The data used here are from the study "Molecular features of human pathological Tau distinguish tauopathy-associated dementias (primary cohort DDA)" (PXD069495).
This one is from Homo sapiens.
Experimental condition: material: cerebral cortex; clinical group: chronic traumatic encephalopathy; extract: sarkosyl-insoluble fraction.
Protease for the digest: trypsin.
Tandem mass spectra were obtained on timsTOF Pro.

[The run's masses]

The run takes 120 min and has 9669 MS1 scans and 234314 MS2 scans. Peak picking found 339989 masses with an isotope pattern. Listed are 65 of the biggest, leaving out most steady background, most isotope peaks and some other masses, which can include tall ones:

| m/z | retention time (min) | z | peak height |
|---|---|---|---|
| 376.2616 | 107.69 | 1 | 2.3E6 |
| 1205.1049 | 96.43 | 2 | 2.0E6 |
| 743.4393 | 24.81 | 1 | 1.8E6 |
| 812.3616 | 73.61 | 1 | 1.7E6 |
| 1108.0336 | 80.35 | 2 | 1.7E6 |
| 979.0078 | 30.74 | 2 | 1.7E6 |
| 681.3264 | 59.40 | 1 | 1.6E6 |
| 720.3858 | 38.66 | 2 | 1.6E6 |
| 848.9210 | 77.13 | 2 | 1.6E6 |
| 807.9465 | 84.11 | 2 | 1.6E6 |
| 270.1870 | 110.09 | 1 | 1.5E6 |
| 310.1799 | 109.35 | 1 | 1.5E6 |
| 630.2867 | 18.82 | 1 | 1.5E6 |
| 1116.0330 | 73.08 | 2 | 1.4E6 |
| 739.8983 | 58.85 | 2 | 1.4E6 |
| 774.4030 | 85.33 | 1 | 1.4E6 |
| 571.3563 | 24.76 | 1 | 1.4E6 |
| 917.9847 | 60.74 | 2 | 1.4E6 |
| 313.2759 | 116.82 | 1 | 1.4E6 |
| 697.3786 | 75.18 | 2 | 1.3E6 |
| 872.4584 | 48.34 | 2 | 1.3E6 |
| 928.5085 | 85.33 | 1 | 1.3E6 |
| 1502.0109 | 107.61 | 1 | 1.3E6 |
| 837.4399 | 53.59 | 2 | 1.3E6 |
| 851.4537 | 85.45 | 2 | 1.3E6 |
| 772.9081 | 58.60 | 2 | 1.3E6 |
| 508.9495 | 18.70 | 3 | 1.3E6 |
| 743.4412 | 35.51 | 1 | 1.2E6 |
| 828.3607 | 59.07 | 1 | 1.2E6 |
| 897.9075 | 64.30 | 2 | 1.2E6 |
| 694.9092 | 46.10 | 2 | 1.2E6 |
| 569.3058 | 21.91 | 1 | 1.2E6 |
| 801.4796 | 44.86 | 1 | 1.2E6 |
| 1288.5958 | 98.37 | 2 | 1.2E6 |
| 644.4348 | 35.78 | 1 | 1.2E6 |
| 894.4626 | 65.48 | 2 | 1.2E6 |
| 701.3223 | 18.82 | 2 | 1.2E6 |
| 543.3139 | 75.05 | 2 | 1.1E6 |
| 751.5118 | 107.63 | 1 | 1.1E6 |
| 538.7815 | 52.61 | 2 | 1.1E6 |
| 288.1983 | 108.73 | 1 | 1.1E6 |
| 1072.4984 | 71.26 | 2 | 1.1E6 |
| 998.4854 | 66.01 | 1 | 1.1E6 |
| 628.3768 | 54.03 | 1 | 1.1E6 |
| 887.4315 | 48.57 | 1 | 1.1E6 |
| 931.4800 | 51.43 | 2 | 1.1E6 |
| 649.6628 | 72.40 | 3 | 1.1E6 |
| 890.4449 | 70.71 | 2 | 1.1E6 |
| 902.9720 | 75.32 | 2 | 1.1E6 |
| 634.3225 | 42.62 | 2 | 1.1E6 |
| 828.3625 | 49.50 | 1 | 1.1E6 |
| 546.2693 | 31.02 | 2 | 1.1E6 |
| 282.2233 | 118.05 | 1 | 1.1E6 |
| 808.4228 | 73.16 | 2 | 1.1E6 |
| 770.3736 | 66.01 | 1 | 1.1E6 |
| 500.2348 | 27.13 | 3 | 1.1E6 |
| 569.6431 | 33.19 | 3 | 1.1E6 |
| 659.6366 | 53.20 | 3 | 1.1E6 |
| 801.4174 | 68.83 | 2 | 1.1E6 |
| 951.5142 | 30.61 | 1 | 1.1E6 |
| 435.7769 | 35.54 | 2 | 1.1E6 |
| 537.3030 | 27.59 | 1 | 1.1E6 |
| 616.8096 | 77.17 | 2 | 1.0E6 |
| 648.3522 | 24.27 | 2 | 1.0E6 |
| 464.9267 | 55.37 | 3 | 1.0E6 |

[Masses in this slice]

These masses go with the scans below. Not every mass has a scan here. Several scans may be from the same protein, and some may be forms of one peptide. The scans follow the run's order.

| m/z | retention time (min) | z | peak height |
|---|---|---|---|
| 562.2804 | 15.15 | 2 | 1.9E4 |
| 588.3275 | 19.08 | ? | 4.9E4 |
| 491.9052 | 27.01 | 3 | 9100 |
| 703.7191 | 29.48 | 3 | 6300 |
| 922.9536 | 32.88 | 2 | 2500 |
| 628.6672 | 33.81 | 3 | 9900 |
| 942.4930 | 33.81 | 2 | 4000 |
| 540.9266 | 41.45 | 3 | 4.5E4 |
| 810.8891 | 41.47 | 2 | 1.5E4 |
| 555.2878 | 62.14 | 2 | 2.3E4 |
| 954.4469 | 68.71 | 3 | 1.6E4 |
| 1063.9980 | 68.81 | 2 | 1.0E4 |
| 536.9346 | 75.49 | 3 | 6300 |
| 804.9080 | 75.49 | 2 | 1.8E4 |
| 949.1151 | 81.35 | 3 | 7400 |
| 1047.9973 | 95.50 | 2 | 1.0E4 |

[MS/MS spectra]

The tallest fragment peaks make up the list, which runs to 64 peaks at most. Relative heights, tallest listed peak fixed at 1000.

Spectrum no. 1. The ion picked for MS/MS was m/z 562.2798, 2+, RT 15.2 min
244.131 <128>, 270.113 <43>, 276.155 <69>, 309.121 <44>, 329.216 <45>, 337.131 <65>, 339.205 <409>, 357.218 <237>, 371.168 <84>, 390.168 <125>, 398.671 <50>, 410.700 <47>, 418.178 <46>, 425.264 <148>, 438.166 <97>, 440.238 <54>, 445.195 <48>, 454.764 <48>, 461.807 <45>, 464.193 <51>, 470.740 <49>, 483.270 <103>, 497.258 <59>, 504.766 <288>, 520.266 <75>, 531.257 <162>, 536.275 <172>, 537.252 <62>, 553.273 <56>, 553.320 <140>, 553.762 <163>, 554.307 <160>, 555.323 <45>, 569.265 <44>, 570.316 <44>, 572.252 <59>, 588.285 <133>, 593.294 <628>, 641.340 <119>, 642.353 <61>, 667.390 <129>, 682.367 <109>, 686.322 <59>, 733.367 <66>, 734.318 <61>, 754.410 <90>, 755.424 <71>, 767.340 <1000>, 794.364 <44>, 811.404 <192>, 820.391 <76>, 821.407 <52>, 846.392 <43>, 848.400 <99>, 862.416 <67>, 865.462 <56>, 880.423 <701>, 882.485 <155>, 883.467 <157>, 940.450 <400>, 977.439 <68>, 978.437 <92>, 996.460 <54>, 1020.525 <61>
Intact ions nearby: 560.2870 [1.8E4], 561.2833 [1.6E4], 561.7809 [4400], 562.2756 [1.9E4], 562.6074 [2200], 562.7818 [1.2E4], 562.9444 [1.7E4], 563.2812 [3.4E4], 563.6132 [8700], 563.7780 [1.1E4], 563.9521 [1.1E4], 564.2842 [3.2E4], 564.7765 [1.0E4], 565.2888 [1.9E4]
Best match: DKLC[+71.0371]GPYEK
How sure: confident, 99%
Fragment ions: y2 +EK = 276.16 | y4 +PY = 536.28 | y5 +G = 593.29 | y6 +C[+71.0371] = 767.34 | y7 +L = 880.42 | y8^2 +K = 504.77 | b2 +DK = 244.13 | b3 +L = 357.22 | b4 +C[+71.0371] = 531.26 | b5 +G = 588.29 | b7 +PY = 848.40 | b8 +E = 977.44 | y7-H2O = 862.42 | b3-H2O = 339.21 | a3 = 329.22 | p-H2O^2 = 553.27 | p-NH3^2 = 553.76 | internal PYE = 390.17

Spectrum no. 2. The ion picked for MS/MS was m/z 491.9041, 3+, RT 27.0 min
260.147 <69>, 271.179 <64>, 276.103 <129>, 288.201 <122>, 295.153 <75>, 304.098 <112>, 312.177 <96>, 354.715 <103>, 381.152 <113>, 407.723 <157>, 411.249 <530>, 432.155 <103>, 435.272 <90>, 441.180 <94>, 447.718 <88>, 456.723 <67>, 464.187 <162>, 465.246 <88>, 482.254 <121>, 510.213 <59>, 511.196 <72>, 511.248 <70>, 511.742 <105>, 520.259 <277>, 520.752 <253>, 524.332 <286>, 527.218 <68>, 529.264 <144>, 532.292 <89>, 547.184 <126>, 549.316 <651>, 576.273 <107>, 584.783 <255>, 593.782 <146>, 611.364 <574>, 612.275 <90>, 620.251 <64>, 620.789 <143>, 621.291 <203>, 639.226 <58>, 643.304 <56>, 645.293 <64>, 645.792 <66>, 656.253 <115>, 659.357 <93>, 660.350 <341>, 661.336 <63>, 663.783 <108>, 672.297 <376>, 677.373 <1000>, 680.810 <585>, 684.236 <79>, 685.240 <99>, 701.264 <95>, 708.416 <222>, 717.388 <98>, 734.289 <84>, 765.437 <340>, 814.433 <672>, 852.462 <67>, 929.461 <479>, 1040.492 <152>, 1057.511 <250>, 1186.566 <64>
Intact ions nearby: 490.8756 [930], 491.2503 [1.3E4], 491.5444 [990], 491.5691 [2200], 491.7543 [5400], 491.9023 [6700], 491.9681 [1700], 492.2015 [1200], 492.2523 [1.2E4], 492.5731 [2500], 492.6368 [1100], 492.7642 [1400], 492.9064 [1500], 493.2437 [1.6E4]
Best match: IC[+71.0371]EQDHQNFLR
How sure: confident, 99%
Fragment ions: y2 +LR = 288.20 | y3 +F = 435.27 | y4 +N = 549.32 | y5 +Q = 677.37 | y6 +H = 814.43 | y6^2 = 407.72 | y7 +D = 929.46 | y8 +Q = 1057.51 | y8^2 = 529.26 | y9 +E = 1186.57 | y9^2 = 593.78 | y10^2 +C[+71.0371] = 680.81 | y2-NH3 = 271.18 | y4-NH3 = 532.29 | y5-NH3 = 660.35 | y7-NH3^2 = 456.72 | y8-NH3 = 1040.49 | y8-H2O^2 = 520.26 | y8-NH3^2 = 520.75 | y9-H2O^2 = 584.78 | y10-NH3^2 = 672.30 | a2 = 260.15 | internal C[+71.0371]E-CO = 276.10 | internal C[+71.0371]E = 304.10 | internal QDH = 381.15 | internal C[+71.0371]EQ = 432.16 | internal C[+71.0371]EQD = 547.18

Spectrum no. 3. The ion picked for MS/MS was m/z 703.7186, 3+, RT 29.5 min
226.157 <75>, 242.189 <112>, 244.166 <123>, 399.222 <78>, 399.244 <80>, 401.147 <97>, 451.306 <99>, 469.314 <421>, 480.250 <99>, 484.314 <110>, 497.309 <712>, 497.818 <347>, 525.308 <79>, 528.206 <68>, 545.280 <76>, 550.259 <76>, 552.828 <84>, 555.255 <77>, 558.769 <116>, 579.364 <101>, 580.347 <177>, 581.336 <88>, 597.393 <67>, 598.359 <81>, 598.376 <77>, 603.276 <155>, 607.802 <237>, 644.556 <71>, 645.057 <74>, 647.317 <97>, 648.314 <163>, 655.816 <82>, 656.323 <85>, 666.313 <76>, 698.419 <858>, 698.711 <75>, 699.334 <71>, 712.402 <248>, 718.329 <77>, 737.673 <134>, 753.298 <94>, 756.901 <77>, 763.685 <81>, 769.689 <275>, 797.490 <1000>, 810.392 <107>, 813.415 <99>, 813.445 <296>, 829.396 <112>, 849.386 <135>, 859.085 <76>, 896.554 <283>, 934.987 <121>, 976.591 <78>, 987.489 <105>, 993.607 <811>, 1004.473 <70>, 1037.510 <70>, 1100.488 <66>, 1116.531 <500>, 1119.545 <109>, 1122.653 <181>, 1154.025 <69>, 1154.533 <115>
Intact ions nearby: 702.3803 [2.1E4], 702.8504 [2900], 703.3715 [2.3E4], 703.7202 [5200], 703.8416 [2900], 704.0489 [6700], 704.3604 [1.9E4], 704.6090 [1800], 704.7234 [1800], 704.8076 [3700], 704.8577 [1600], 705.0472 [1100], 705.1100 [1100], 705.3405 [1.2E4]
Best match: IKELNNTC[+71.0371]EPVVTQPKPK
How sure: confident, 99%
Fragment ions: y2 +PK = 244.17 | y4 +PK = 469.31 | y6 +TQ = 698.42 | y7 +V = 797.49 | y7^2 = 399.24 | y8 +V = 896.55 | y9 +P = 993.61 | y9^2 = 497.31 | y10 +E = 1122.65 | y14^2 = 813.42 | b2 +IK = 242.19 | b4 +EL = 484.31 | b5 +N = 598.36 | b6 +N = 712.40 | b7 +T = 813.45 | b8 +C[+71.0371] = 987.49 | b9 +E = 1116.53 | b9^2 = 558.77 | b13^2 = 756.90 | y2-H2O = 226.16 | y4-H2O = 451.31 | y9-NH3 = 976.59 | y10-H2O^2 = 552.83 | b5-H2O = 580.35 | b5-NH3 = 581.34 | b9-NH3^2 = 550.26 | b11-NH3^2 = 648.31 | internal C[+71.0371]EP = 401.15 | internal PVVTQ = 525.31

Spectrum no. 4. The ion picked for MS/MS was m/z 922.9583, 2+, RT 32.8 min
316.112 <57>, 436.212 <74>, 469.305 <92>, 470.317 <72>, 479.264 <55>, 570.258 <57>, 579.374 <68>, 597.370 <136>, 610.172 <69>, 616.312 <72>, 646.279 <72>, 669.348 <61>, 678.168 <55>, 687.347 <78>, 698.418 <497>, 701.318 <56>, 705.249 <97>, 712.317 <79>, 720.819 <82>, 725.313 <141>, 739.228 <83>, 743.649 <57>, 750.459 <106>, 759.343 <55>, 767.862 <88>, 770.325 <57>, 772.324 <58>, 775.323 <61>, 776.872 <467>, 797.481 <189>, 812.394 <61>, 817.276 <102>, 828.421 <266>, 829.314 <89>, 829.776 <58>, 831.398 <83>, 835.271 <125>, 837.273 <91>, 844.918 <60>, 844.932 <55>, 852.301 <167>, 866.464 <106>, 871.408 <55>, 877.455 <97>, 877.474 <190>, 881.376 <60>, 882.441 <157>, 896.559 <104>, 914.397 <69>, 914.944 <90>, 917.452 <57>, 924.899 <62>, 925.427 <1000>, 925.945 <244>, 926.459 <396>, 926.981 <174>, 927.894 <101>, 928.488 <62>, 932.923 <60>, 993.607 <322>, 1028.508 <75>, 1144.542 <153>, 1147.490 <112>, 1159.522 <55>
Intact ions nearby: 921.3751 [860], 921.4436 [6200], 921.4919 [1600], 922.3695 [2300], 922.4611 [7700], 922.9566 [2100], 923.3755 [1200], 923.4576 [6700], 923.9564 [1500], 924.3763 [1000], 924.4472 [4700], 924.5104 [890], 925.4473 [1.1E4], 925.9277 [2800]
Best match: ELNNTC[+47.9847]EPVVTQPKPK
How sure: doubtful, 35%
Fragment ions: y5 = 597.37 | y6 +T = 698.42 | y7 +V = 797.48 | y8 +V = 896.56 | y9 +P = 993.61 | b7 = 852.30 | b10 +PVV = 1147.49 | b6-H2O = 705.25 | b7-NH3 = 835.27

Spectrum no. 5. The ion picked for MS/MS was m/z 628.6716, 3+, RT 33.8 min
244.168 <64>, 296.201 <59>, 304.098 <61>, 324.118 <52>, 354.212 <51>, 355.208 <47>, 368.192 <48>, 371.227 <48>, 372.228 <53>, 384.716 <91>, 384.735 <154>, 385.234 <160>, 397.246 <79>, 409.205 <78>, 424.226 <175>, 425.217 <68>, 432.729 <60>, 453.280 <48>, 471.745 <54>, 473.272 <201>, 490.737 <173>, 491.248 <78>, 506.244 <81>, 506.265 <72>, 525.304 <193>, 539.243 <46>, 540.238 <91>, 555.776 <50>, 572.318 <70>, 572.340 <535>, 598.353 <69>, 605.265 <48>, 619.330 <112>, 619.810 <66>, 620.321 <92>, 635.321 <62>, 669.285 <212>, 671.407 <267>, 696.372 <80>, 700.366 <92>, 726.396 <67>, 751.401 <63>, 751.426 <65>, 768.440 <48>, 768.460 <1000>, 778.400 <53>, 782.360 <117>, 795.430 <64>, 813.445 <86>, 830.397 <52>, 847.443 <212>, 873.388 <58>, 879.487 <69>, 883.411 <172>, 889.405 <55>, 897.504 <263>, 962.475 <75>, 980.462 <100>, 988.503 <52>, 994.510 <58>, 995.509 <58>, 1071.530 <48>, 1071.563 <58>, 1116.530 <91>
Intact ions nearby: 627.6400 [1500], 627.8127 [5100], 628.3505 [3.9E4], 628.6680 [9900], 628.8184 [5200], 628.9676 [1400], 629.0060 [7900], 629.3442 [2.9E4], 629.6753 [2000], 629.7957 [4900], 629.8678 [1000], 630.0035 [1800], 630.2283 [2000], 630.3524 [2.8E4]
Compared with scan 3, this peptide measures about 225.14 Da lighter. Recurring here: scan 3's b5, b7, b9 and y2. Moved by the same mass, divided by the ion's charge: that scan's y6 to 473.27 (y4 here), y7 to 572.34 (y5 here), y8 to 671.41 (y6 here), y9 to 768.46 (y7 here), y9^2 to 384.74 (y7^2 here).
Best match: IKELNNTC[+71.0371]EPVVTQPK
How sure: confident, 99%
Fragment ions: y2 +PK = 244.17 | y3 +Q = 372.23 | y4 +T = 473.27 | y5 +V = 572.34 | y6 +V = 671.41 | y7 +P = 768.46 | y7^2 = 384.74 | y8 +E = 897.50 | y9 +C[+71.0371] = 1071.56 | b3 +IKE = 371.23 | b5 +LN = 598.35 | b7 +NT = 813.45 | b9 +C[+71.0371]E = 1116.53 | y3-H2O = 354.21 | y7-NH3 = 751.43 | y8-H2O = 879.49 | y11-NH3^2 = 635.32 | b7-H2O = 795.43 | internal C[+71.0371]E = 304.10 | internal PVVT = 397.25 | internal PVVTQ = 525.30

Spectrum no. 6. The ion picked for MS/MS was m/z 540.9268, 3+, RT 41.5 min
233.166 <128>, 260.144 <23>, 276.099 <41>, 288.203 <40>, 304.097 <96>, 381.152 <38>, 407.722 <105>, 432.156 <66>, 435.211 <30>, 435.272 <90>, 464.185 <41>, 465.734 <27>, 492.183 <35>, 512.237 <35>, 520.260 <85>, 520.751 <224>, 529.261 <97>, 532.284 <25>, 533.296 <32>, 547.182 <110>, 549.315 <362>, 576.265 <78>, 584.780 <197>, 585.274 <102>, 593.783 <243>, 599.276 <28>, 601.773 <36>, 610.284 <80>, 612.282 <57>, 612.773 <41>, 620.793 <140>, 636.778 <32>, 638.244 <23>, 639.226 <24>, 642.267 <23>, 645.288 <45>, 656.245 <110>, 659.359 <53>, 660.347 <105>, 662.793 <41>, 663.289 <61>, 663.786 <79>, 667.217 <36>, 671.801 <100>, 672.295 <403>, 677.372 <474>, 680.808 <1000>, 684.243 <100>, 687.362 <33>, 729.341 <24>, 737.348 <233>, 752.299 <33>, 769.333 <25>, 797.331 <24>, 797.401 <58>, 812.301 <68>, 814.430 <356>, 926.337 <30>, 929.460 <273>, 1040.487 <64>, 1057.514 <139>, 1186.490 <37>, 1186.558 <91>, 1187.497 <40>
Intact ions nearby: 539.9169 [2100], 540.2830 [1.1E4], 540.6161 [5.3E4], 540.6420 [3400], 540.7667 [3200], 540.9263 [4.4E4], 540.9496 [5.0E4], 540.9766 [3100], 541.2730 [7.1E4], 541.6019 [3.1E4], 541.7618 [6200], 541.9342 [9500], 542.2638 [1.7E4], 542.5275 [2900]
Relative to scan 2, the neutral mass is about 147.07 Da heavier. The peaks in common include that scan's y6, y6^2, y7, y8, y8^2, y9, y9^2 and y10^2.
Best match: FIC[+71.0371]EQDHQNFLR
How sure: confident, 99%
Fragment ions: y2 +LR = 288.20 | y3 +F = 435.27 | y4 +N = 549.32 | y5 +Q = 677.37 | y6 +H = 814.43 | y6^2 = 407.72 | y7 +D = 929.46 | y8 +Q = 1057.51 | y8^2 = 529.26 | y9 +E = 1186.56 | y9^2 = 593.78 | y10^2 +C[+71.0371] = 680.81 | y11^2 +I = 737.35 | b3 +FIC[+71.0371] = 435.21 | b9 = 1186.49 | y4-NH3 = 532.28 | y5-NH3 = 660.35 | y6-NH3 = 797.40 | y8-NH3 = 1040.49 | y8-H2O^2 = 520.26 | y8-NH3^2 = 520.75 | y9-H2O^2 = 584.78 | y9-NH3^2 = 585.27 | y10-H2O^2 = 671.80 | y10-NH3^2 = 672.30 | b7-NH3^2 = 464.19 | a2 = 233.17 | internal C[+71.0371]E-CO = 276.10 | internal C[+71.0371]E = 304.10 | internal QDH = 381.15 | internal C[+71.0371]EQ = 432.16 | internal C[+71.0371]EQD = 547.18 | b9 M+1 = 1187.50

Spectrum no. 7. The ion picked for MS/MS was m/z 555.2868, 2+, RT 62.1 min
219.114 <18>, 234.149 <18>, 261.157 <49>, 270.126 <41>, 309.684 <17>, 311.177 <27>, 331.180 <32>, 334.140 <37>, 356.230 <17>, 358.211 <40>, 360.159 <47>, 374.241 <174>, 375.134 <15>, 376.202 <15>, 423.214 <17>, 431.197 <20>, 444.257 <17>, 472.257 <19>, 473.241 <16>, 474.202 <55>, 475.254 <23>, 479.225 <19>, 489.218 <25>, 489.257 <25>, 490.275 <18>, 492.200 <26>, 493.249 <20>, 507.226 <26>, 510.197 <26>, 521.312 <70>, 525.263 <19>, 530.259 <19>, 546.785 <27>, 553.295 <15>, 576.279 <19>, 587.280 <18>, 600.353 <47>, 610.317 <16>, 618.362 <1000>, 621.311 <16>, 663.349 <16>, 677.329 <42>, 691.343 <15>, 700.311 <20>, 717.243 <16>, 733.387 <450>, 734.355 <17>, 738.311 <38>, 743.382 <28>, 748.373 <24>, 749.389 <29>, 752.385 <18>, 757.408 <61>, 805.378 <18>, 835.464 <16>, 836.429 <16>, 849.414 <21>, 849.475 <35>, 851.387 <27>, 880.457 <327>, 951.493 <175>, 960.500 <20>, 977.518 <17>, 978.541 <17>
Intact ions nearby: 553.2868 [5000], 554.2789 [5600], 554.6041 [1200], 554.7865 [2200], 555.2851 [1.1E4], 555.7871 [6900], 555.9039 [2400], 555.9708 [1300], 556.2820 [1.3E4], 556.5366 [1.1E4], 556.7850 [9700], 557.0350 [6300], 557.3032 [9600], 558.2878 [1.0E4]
Best match: GTAFDPFLGGK
How sure: confident, 99%
Fragment ions: y3 +GGK = 261.16 | y4 +L = 374.24 | y5 +F = 521.31 | y6 +P = 618.36 | y6^2 = 309.68 | y7 +D = 733.39 | y8 +F = 880.46 | y9 +A = 951.49 | b8 = 849.41 | y4-H2O = 356.23 | b5-H2O = 474.20 | internal AF = 219.11 | internal AFD = 334.14 | internal PFL = 358.21 | internal PFLGG = 472.26 | internal DPFL = 473.24 | internal FDPF = 507.23

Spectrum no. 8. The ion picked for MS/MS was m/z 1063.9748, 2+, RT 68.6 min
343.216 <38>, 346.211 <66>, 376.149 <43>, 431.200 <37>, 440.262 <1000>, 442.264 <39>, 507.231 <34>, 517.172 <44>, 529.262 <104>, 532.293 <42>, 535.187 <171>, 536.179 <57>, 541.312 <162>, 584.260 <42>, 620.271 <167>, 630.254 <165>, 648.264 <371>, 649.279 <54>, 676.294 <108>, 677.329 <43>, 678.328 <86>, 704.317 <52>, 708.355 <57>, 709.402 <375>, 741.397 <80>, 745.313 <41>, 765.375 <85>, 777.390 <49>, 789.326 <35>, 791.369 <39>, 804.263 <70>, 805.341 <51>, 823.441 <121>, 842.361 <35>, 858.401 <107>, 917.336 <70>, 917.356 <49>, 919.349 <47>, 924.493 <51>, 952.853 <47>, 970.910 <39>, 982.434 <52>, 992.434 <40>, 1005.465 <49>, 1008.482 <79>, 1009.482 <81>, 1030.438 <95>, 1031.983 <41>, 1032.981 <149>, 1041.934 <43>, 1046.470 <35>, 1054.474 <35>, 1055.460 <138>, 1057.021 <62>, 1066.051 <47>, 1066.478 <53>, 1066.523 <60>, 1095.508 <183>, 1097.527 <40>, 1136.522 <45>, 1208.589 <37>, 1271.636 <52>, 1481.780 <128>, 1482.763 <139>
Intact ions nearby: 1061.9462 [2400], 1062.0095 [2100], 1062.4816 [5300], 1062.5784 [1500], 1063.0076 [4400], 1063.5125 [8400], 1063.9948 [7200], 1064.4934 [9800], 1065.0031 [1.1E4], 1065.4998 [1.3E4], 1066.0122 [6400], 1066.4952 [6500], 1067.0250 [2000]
Best match: SVNEVM[+15.9949]EWMNNVM[+15.9949]NAQAK
How sure: fairly confident, 90%
Fragment ions: y3 +QAK = 346.21 | y6 +M[+15.9949]NA = 678.33 | y7 +V = 777.39 | y9 +NN = 1005.47 | y10 +M = 1136.52 | y16^2 = 970.91 | b5 = 529.26 | b6 +M[+15.9949] = 676.29 | b7 +E = 805.34 | p-NH3^2 = 1055.46

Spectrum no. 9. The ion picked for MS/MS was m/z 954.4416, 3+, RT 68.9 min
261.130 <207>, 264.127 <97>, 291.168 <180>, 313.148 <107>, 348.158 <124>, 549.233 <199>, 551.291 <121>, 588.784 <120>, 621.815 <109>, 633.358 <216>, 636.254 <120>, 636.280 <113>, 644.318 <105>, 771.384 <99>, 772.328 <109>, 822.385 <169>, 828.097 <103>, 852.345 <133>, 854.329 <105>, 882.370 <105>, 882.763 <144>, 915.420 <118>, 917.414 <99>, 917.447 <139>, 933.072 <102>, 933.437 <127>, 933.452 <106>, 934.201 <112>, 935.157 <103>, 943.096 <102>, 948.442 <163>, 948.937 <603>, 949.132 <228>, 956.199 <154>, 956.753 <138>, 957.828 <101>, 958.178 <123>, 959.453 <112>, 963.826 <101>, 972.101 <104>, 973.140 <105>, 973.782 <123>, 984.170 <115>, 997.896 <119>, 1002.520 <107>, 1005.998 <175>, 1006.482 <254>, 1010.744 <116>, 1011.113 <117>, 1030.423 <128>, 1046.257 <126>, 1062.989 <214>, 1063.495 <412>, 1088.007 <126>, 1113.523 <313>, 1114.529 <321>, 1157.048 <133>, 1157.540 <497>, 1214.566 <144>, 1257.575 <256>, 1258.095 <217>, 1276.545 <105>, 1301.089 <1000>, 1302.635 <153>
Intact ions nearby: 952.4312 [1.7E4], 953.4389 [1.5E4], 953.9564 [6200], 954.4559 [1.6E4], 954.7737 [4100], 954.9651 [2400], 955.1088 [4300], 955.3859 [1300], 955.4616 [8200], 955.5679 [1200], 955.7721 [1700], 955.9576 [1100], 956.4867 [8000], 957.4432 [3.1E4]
Best match: LM[+15.9949]SSNSTDLPLNIEC[+71.0371]FM[+15.9949]NDKDVSGK
How sure: fairly confident, 90%
Fragment ions: y3 +SGK = 291.17 | y6 +KDV = 633.36 | y16^2 = 948.94 | y18^2 +DL = 1062.99 | y19^2 +T = 1113.52 | y20^2 +S = 1157.05 | y22^2 +SN = 1257.58 | y23^2 +S = 1301.09 | b2 +LM[+15.9949] = 261.13 | b3 +S = 348.16 | b5 +SN = 549.23 | b6 +S = 636.25 | b8 +TD = 852.35 | b11-H2O = 1157.54 | p-H2O^3 = 948.44 | y18^2 M+1 = 1063.50

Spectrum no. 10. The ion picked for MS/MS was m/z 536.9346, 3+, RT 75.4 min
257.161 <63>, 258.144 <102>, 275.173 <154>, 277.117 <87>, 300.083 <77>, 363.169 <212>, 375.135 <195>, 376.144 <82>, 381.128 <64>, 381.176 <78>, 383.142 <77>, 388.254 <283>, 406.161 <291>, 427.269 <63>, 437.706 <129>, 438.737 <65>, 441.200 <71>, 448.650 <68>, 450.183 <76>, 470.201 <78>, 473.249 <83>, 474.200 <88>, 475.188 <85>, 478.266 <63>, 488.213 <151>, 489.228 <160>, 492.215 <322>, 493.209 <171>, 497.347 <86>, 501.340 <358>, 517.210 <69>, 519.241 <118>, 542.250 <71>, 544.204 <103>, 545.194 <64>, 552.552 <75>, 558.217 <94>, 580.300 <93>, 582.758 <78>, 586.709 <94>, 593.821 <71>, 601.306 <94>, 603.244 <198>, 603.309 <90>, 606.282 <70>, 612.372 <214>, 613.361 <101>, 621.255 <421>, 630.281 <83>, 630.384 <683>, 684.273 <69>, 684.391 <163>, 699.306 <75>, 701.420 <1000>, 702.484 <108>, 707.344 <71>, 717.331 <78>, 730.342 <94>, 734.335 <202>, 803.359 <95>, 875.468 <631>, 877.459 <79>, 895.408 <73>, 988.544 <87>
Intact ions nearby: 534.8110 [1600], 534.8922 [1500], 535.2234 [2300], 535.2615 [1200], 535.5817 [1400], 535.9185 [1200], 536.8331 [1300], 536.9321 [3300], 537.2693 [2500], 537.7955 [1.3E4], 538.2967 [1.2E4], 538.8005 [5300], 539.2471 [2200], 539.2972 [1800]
Best match: SQFEELC[+71.0371]AELLQK
How sure: confident, 99%
Fragment ions: y2 +QK = 275.17 | y3 +L = 388.25 | y4 +L = 501.34 | y5 +E = 630.38 | y6 +A = 701.42 | y7 +C[+71.0371] = 875.47 | y8 +L = 988.54 | b3 +SQF = 363.17 | b4 +E = 492.22 | b5 +E = 621.26 | b6 +L = 734.34 | y2-H2O = 257.16 | y2-NH3 = 258.14 | y5-H2O = 612.37 | y5-NH3 = 613.36 | y6-NH3 = 684.39 | b4-H2O = 474.20 | b4-NH3 = 475.19 | b5-H2O = 603.24 | internal FE = 277.12 | internal C[+71.0371]AE = 375.14 | internal FEE = 406.16

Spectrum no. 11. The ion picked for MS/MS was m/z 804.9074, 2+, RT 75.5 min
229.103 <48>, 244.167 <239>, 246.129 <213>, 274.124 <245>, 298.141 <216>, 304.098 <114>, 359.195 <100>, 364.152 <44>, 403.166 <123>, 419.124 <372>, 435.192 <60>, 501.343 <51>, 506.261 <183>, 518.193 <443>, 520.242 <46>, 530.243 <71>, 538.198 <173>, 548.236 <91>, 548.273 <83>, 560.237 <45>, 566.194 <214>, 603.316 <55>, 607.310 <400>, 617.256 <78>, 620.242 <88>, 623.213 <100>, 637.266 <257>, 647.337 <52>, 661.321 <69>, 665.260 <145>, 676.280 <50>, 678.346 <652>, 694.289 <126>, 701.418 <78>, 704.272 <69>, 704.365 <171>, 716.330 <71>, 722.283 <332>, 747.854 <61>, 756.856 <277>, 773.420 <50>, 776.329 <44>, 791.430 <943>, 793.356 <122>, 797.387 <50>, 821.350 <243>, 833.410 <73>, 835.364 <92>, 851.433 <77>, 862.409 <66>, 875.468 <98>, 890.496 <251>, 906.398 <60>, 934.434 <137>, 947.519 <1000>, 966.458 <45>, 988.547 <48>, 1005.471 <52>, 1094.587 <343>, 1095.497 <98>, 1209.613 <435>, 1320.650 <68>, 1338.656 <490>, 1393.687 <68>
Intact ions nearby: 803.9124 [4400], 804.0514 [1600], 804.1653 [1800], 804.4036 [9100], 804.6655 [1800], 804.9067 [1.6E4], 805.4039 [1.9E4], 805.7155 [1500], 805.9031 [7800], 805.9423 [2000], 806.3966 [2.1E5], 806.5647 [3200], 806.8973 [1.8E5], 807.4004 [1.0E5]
Same neutral mass as scan 10, at another charge and at about the same time. Recurring here: scan 10's y4, y6, y7 and y8.
Best match: SQFEELC[+71.0371]AELLQK
How sure: fairly confident, 90%
Fragment ions: y4 = 501.34 | y6 +AE = 701.42 | y7 +C[+71.0371] = 875.47 | y8 +L = 988.55 | y11 +FEE = 1393.69 | b6-H2O = 716.33

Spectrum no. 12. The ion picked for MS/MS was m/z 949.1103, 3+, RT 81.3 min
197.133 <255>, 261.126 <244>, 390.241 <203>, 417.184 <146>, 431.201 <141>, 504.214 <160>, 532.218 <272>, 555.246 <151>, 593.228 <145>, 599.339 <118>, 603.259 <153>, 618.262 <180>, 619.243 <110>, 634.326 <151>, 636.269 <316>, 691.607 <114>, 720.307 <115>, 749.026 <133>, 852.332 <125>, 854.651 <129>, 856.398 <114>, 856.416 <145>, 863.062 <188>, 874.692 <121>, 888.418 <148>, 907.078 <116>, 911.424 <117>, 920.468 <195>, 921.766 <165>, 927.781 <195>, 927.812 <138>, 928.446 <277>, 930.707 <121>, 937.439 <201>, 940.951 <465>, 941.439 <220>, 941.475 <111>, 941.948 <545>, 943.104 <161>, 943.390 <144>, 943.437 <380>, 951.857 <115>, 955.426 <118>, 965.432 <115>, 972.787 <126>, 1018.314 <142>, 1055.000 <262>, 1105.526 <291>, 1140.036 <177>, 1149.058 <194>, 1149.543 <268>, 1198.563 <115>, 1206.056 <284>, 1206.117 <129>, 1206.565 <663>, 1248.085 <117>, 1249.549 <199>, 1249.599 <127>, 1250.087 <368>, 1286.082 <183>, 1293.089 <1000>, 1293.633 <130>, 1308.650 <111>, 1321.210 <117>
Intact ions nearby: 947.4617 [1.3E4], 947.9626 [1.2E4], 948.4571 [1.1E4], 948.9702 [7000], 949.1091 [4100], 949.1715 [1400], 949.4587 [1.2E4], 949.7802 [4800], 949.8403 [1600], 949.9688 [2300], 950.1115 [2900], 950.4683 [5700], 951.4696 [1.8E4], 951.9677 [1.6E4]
Compared with scan 9, the neutral mass is about 15.99 Da lighter. Recurring here: that scan's b2, b6 and b8. Shifted by that mass, divided by the ion's charge: that scan's y16^2 to 940.95, y18^2 to 1055.00, y19^2 to 1105.53, y20^2 to 1149.06, y22^2 to 1249.60.
Best match: LM[+15.9949]SSNSTDLPLNIEC[+71.0371]FMNDKDVSGK
How sure: fairly confident, 90%
Fragment ions: y4 = 390.24 | y16^2 = 940.95 | y18^2 +DL = 1055.00 | y19^2 +T = 1105.53 | y20^2 +S = 1149.06 | y21^2 +N = 1206.06 | y22^2 +S = 1249.60 | y23^2 +S = 1293.09 | b2 +LM[+15.9949] = 261.13 | b6 = 636.27 | b8 +TD = 852.33 | b9 +L = 965.43 | y20-H2O^2 = 1140.04 | b4-H2O = 417.18 | b5-NH3 = 532.22 | b6-H2O = 618.26 | b6-NH3 = 619.24 | p-CH4SO^3 = 927.78 | p-H2O^3 = 943.10 | p-NH3^3 = 943.44 | y21^2 M+1 = 1206.57

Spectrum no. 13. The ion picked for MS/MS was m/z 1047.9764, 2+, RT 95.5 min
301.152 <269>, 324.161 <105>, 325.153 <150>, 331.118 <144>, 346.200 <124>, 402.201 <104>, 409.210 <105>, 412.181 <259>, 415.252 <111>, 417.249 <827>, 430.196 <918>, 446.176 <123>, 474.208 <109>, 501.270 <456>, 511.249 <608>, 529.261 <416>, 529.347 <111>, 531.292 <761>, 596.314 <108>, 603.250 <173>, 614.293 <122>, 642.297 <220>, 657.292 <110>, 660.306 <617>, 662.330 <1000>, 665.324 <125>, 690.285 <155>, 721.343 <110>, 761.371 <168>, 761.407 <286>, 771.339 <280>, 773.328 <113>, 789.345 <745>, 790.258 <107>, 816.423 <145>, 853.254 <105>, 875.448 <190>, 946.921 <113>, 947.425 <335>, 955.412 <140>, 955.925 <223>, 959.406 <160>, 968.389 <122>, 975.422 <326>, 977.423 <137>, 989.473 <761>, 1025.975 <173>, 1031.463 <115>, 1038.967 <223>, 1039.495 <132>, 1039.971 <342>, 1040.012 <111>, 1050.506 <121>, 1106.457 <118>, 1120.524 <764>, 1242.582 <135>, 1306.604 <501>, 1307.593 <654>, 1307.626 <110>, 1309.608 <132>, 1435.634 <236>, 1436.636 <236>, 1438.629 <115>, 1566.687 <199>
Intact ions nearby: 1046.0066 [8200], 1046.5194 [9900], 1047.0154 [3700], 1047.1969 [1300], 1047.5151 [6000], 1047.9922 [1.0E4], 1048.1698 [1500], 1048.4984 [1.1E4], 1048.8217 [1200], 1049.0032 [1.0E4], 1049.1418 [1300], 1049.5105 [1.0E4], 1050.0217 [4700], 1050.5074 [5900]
Best match: SVNEVMEWMNNVMNAQAK
How sure: confident, 99%
Fragment ions: y4 = 417.25 | y5 +N = 531.29 | y6 +M = 662.33 | y7 +V = 761.41 | y8 +N = 875.45 | y9 +N = 989.47 | y10 +M = 1120.52 | y11 +W = 1306.60 | y12 +E = 1435.63 | y13 +M = 1566.69 | b3 +SVN = 301.15 | b4 +E = 430.20 | b5 +V = 529.26 | b6 +M = 660.31 | b7 +E = 789.35 | b8 +W = 975.42 | b9 +M = 1106.46 | b4-H2O = 412.18 | b5-H2O = 511.25 | b6-H2O = 642.30 | b7-H2O = 771.34 | a4 = 402.20 | a5 = 501.27 | a8 = 947.43 | p-H2O^2 = 1038.97 | y12 M+1 = 1436.64

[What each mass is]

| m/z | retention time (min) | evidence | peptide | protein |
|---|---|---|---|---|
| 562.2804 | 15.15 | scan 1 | DKLC[+71.0371]GPYEK | HSPH1 |
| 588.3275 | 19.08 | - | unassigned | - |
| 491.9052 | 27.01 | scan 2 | IC[+71.0371]EQDHQNFLR | HSPH1 |
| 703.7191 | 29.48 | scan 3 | IKELNNTC[+71.0371]EPVVTQPKPK | HSPH1 |
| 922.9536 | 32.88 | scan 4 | ELNNTC[+47.9847]EPVVTQPKPK (only a guess) | HSPH1, if the peptide is right |
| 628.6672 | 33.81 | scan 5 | IKELNNTC[+71.0371]EPVVTQPK | HSPH1 |
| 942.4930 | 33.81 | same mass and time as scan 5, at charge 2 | IKELNNTC[+71.0371]EPVVTQPK | HSPH1 |
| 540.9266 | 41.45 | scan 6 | FIC[+71.0371]EQDHQNFLR | HSPH1 |
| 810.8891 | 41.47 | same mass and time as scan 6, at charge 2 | FIC[+71.0371]EQDHQNFLR | HSPH1 |
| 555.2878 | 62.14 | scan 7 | GTAFDPFLGGK | HSPH1 |
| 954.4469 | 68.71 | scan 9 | LM[+15.9949]SSNSTDLPLNIEC[+71.0371]FM[+15.9949]NDKDVSGK | HSPH1 |
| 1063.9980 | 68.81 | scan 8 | SVNEVM[+15.9949]EWMNNVM[+15.9949]NAQAK | HSPH1 |
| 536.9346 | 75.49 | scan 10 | SQFEELC[+71.0371]AELLQK | HSPH1 |
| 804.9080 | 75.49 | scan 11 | SQFEELC[+71.0371]AELLQK | HSPH1 |
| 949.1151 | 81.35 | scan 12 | LM[+15.9949]SSNSTDLPLNIEC[+71.0371]FMNDKDVSGK | HSPH1 |
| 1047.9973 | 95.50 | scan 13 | SVNEVMEWMNNVMNAQAK | HSPH1 |

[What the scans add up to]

- Scans 1, 2, 3, 5, 6, 7, 8, 9, 10, 11, 12 and 13: 9 peptides of Heat shock protein 105 kDa (HSPH1, Q92598). These scans cover residues 224-234, 276-300, 304-316, 647-667, 754-771 and 789-806 of its 858 residues. Scan 4 may belong here too.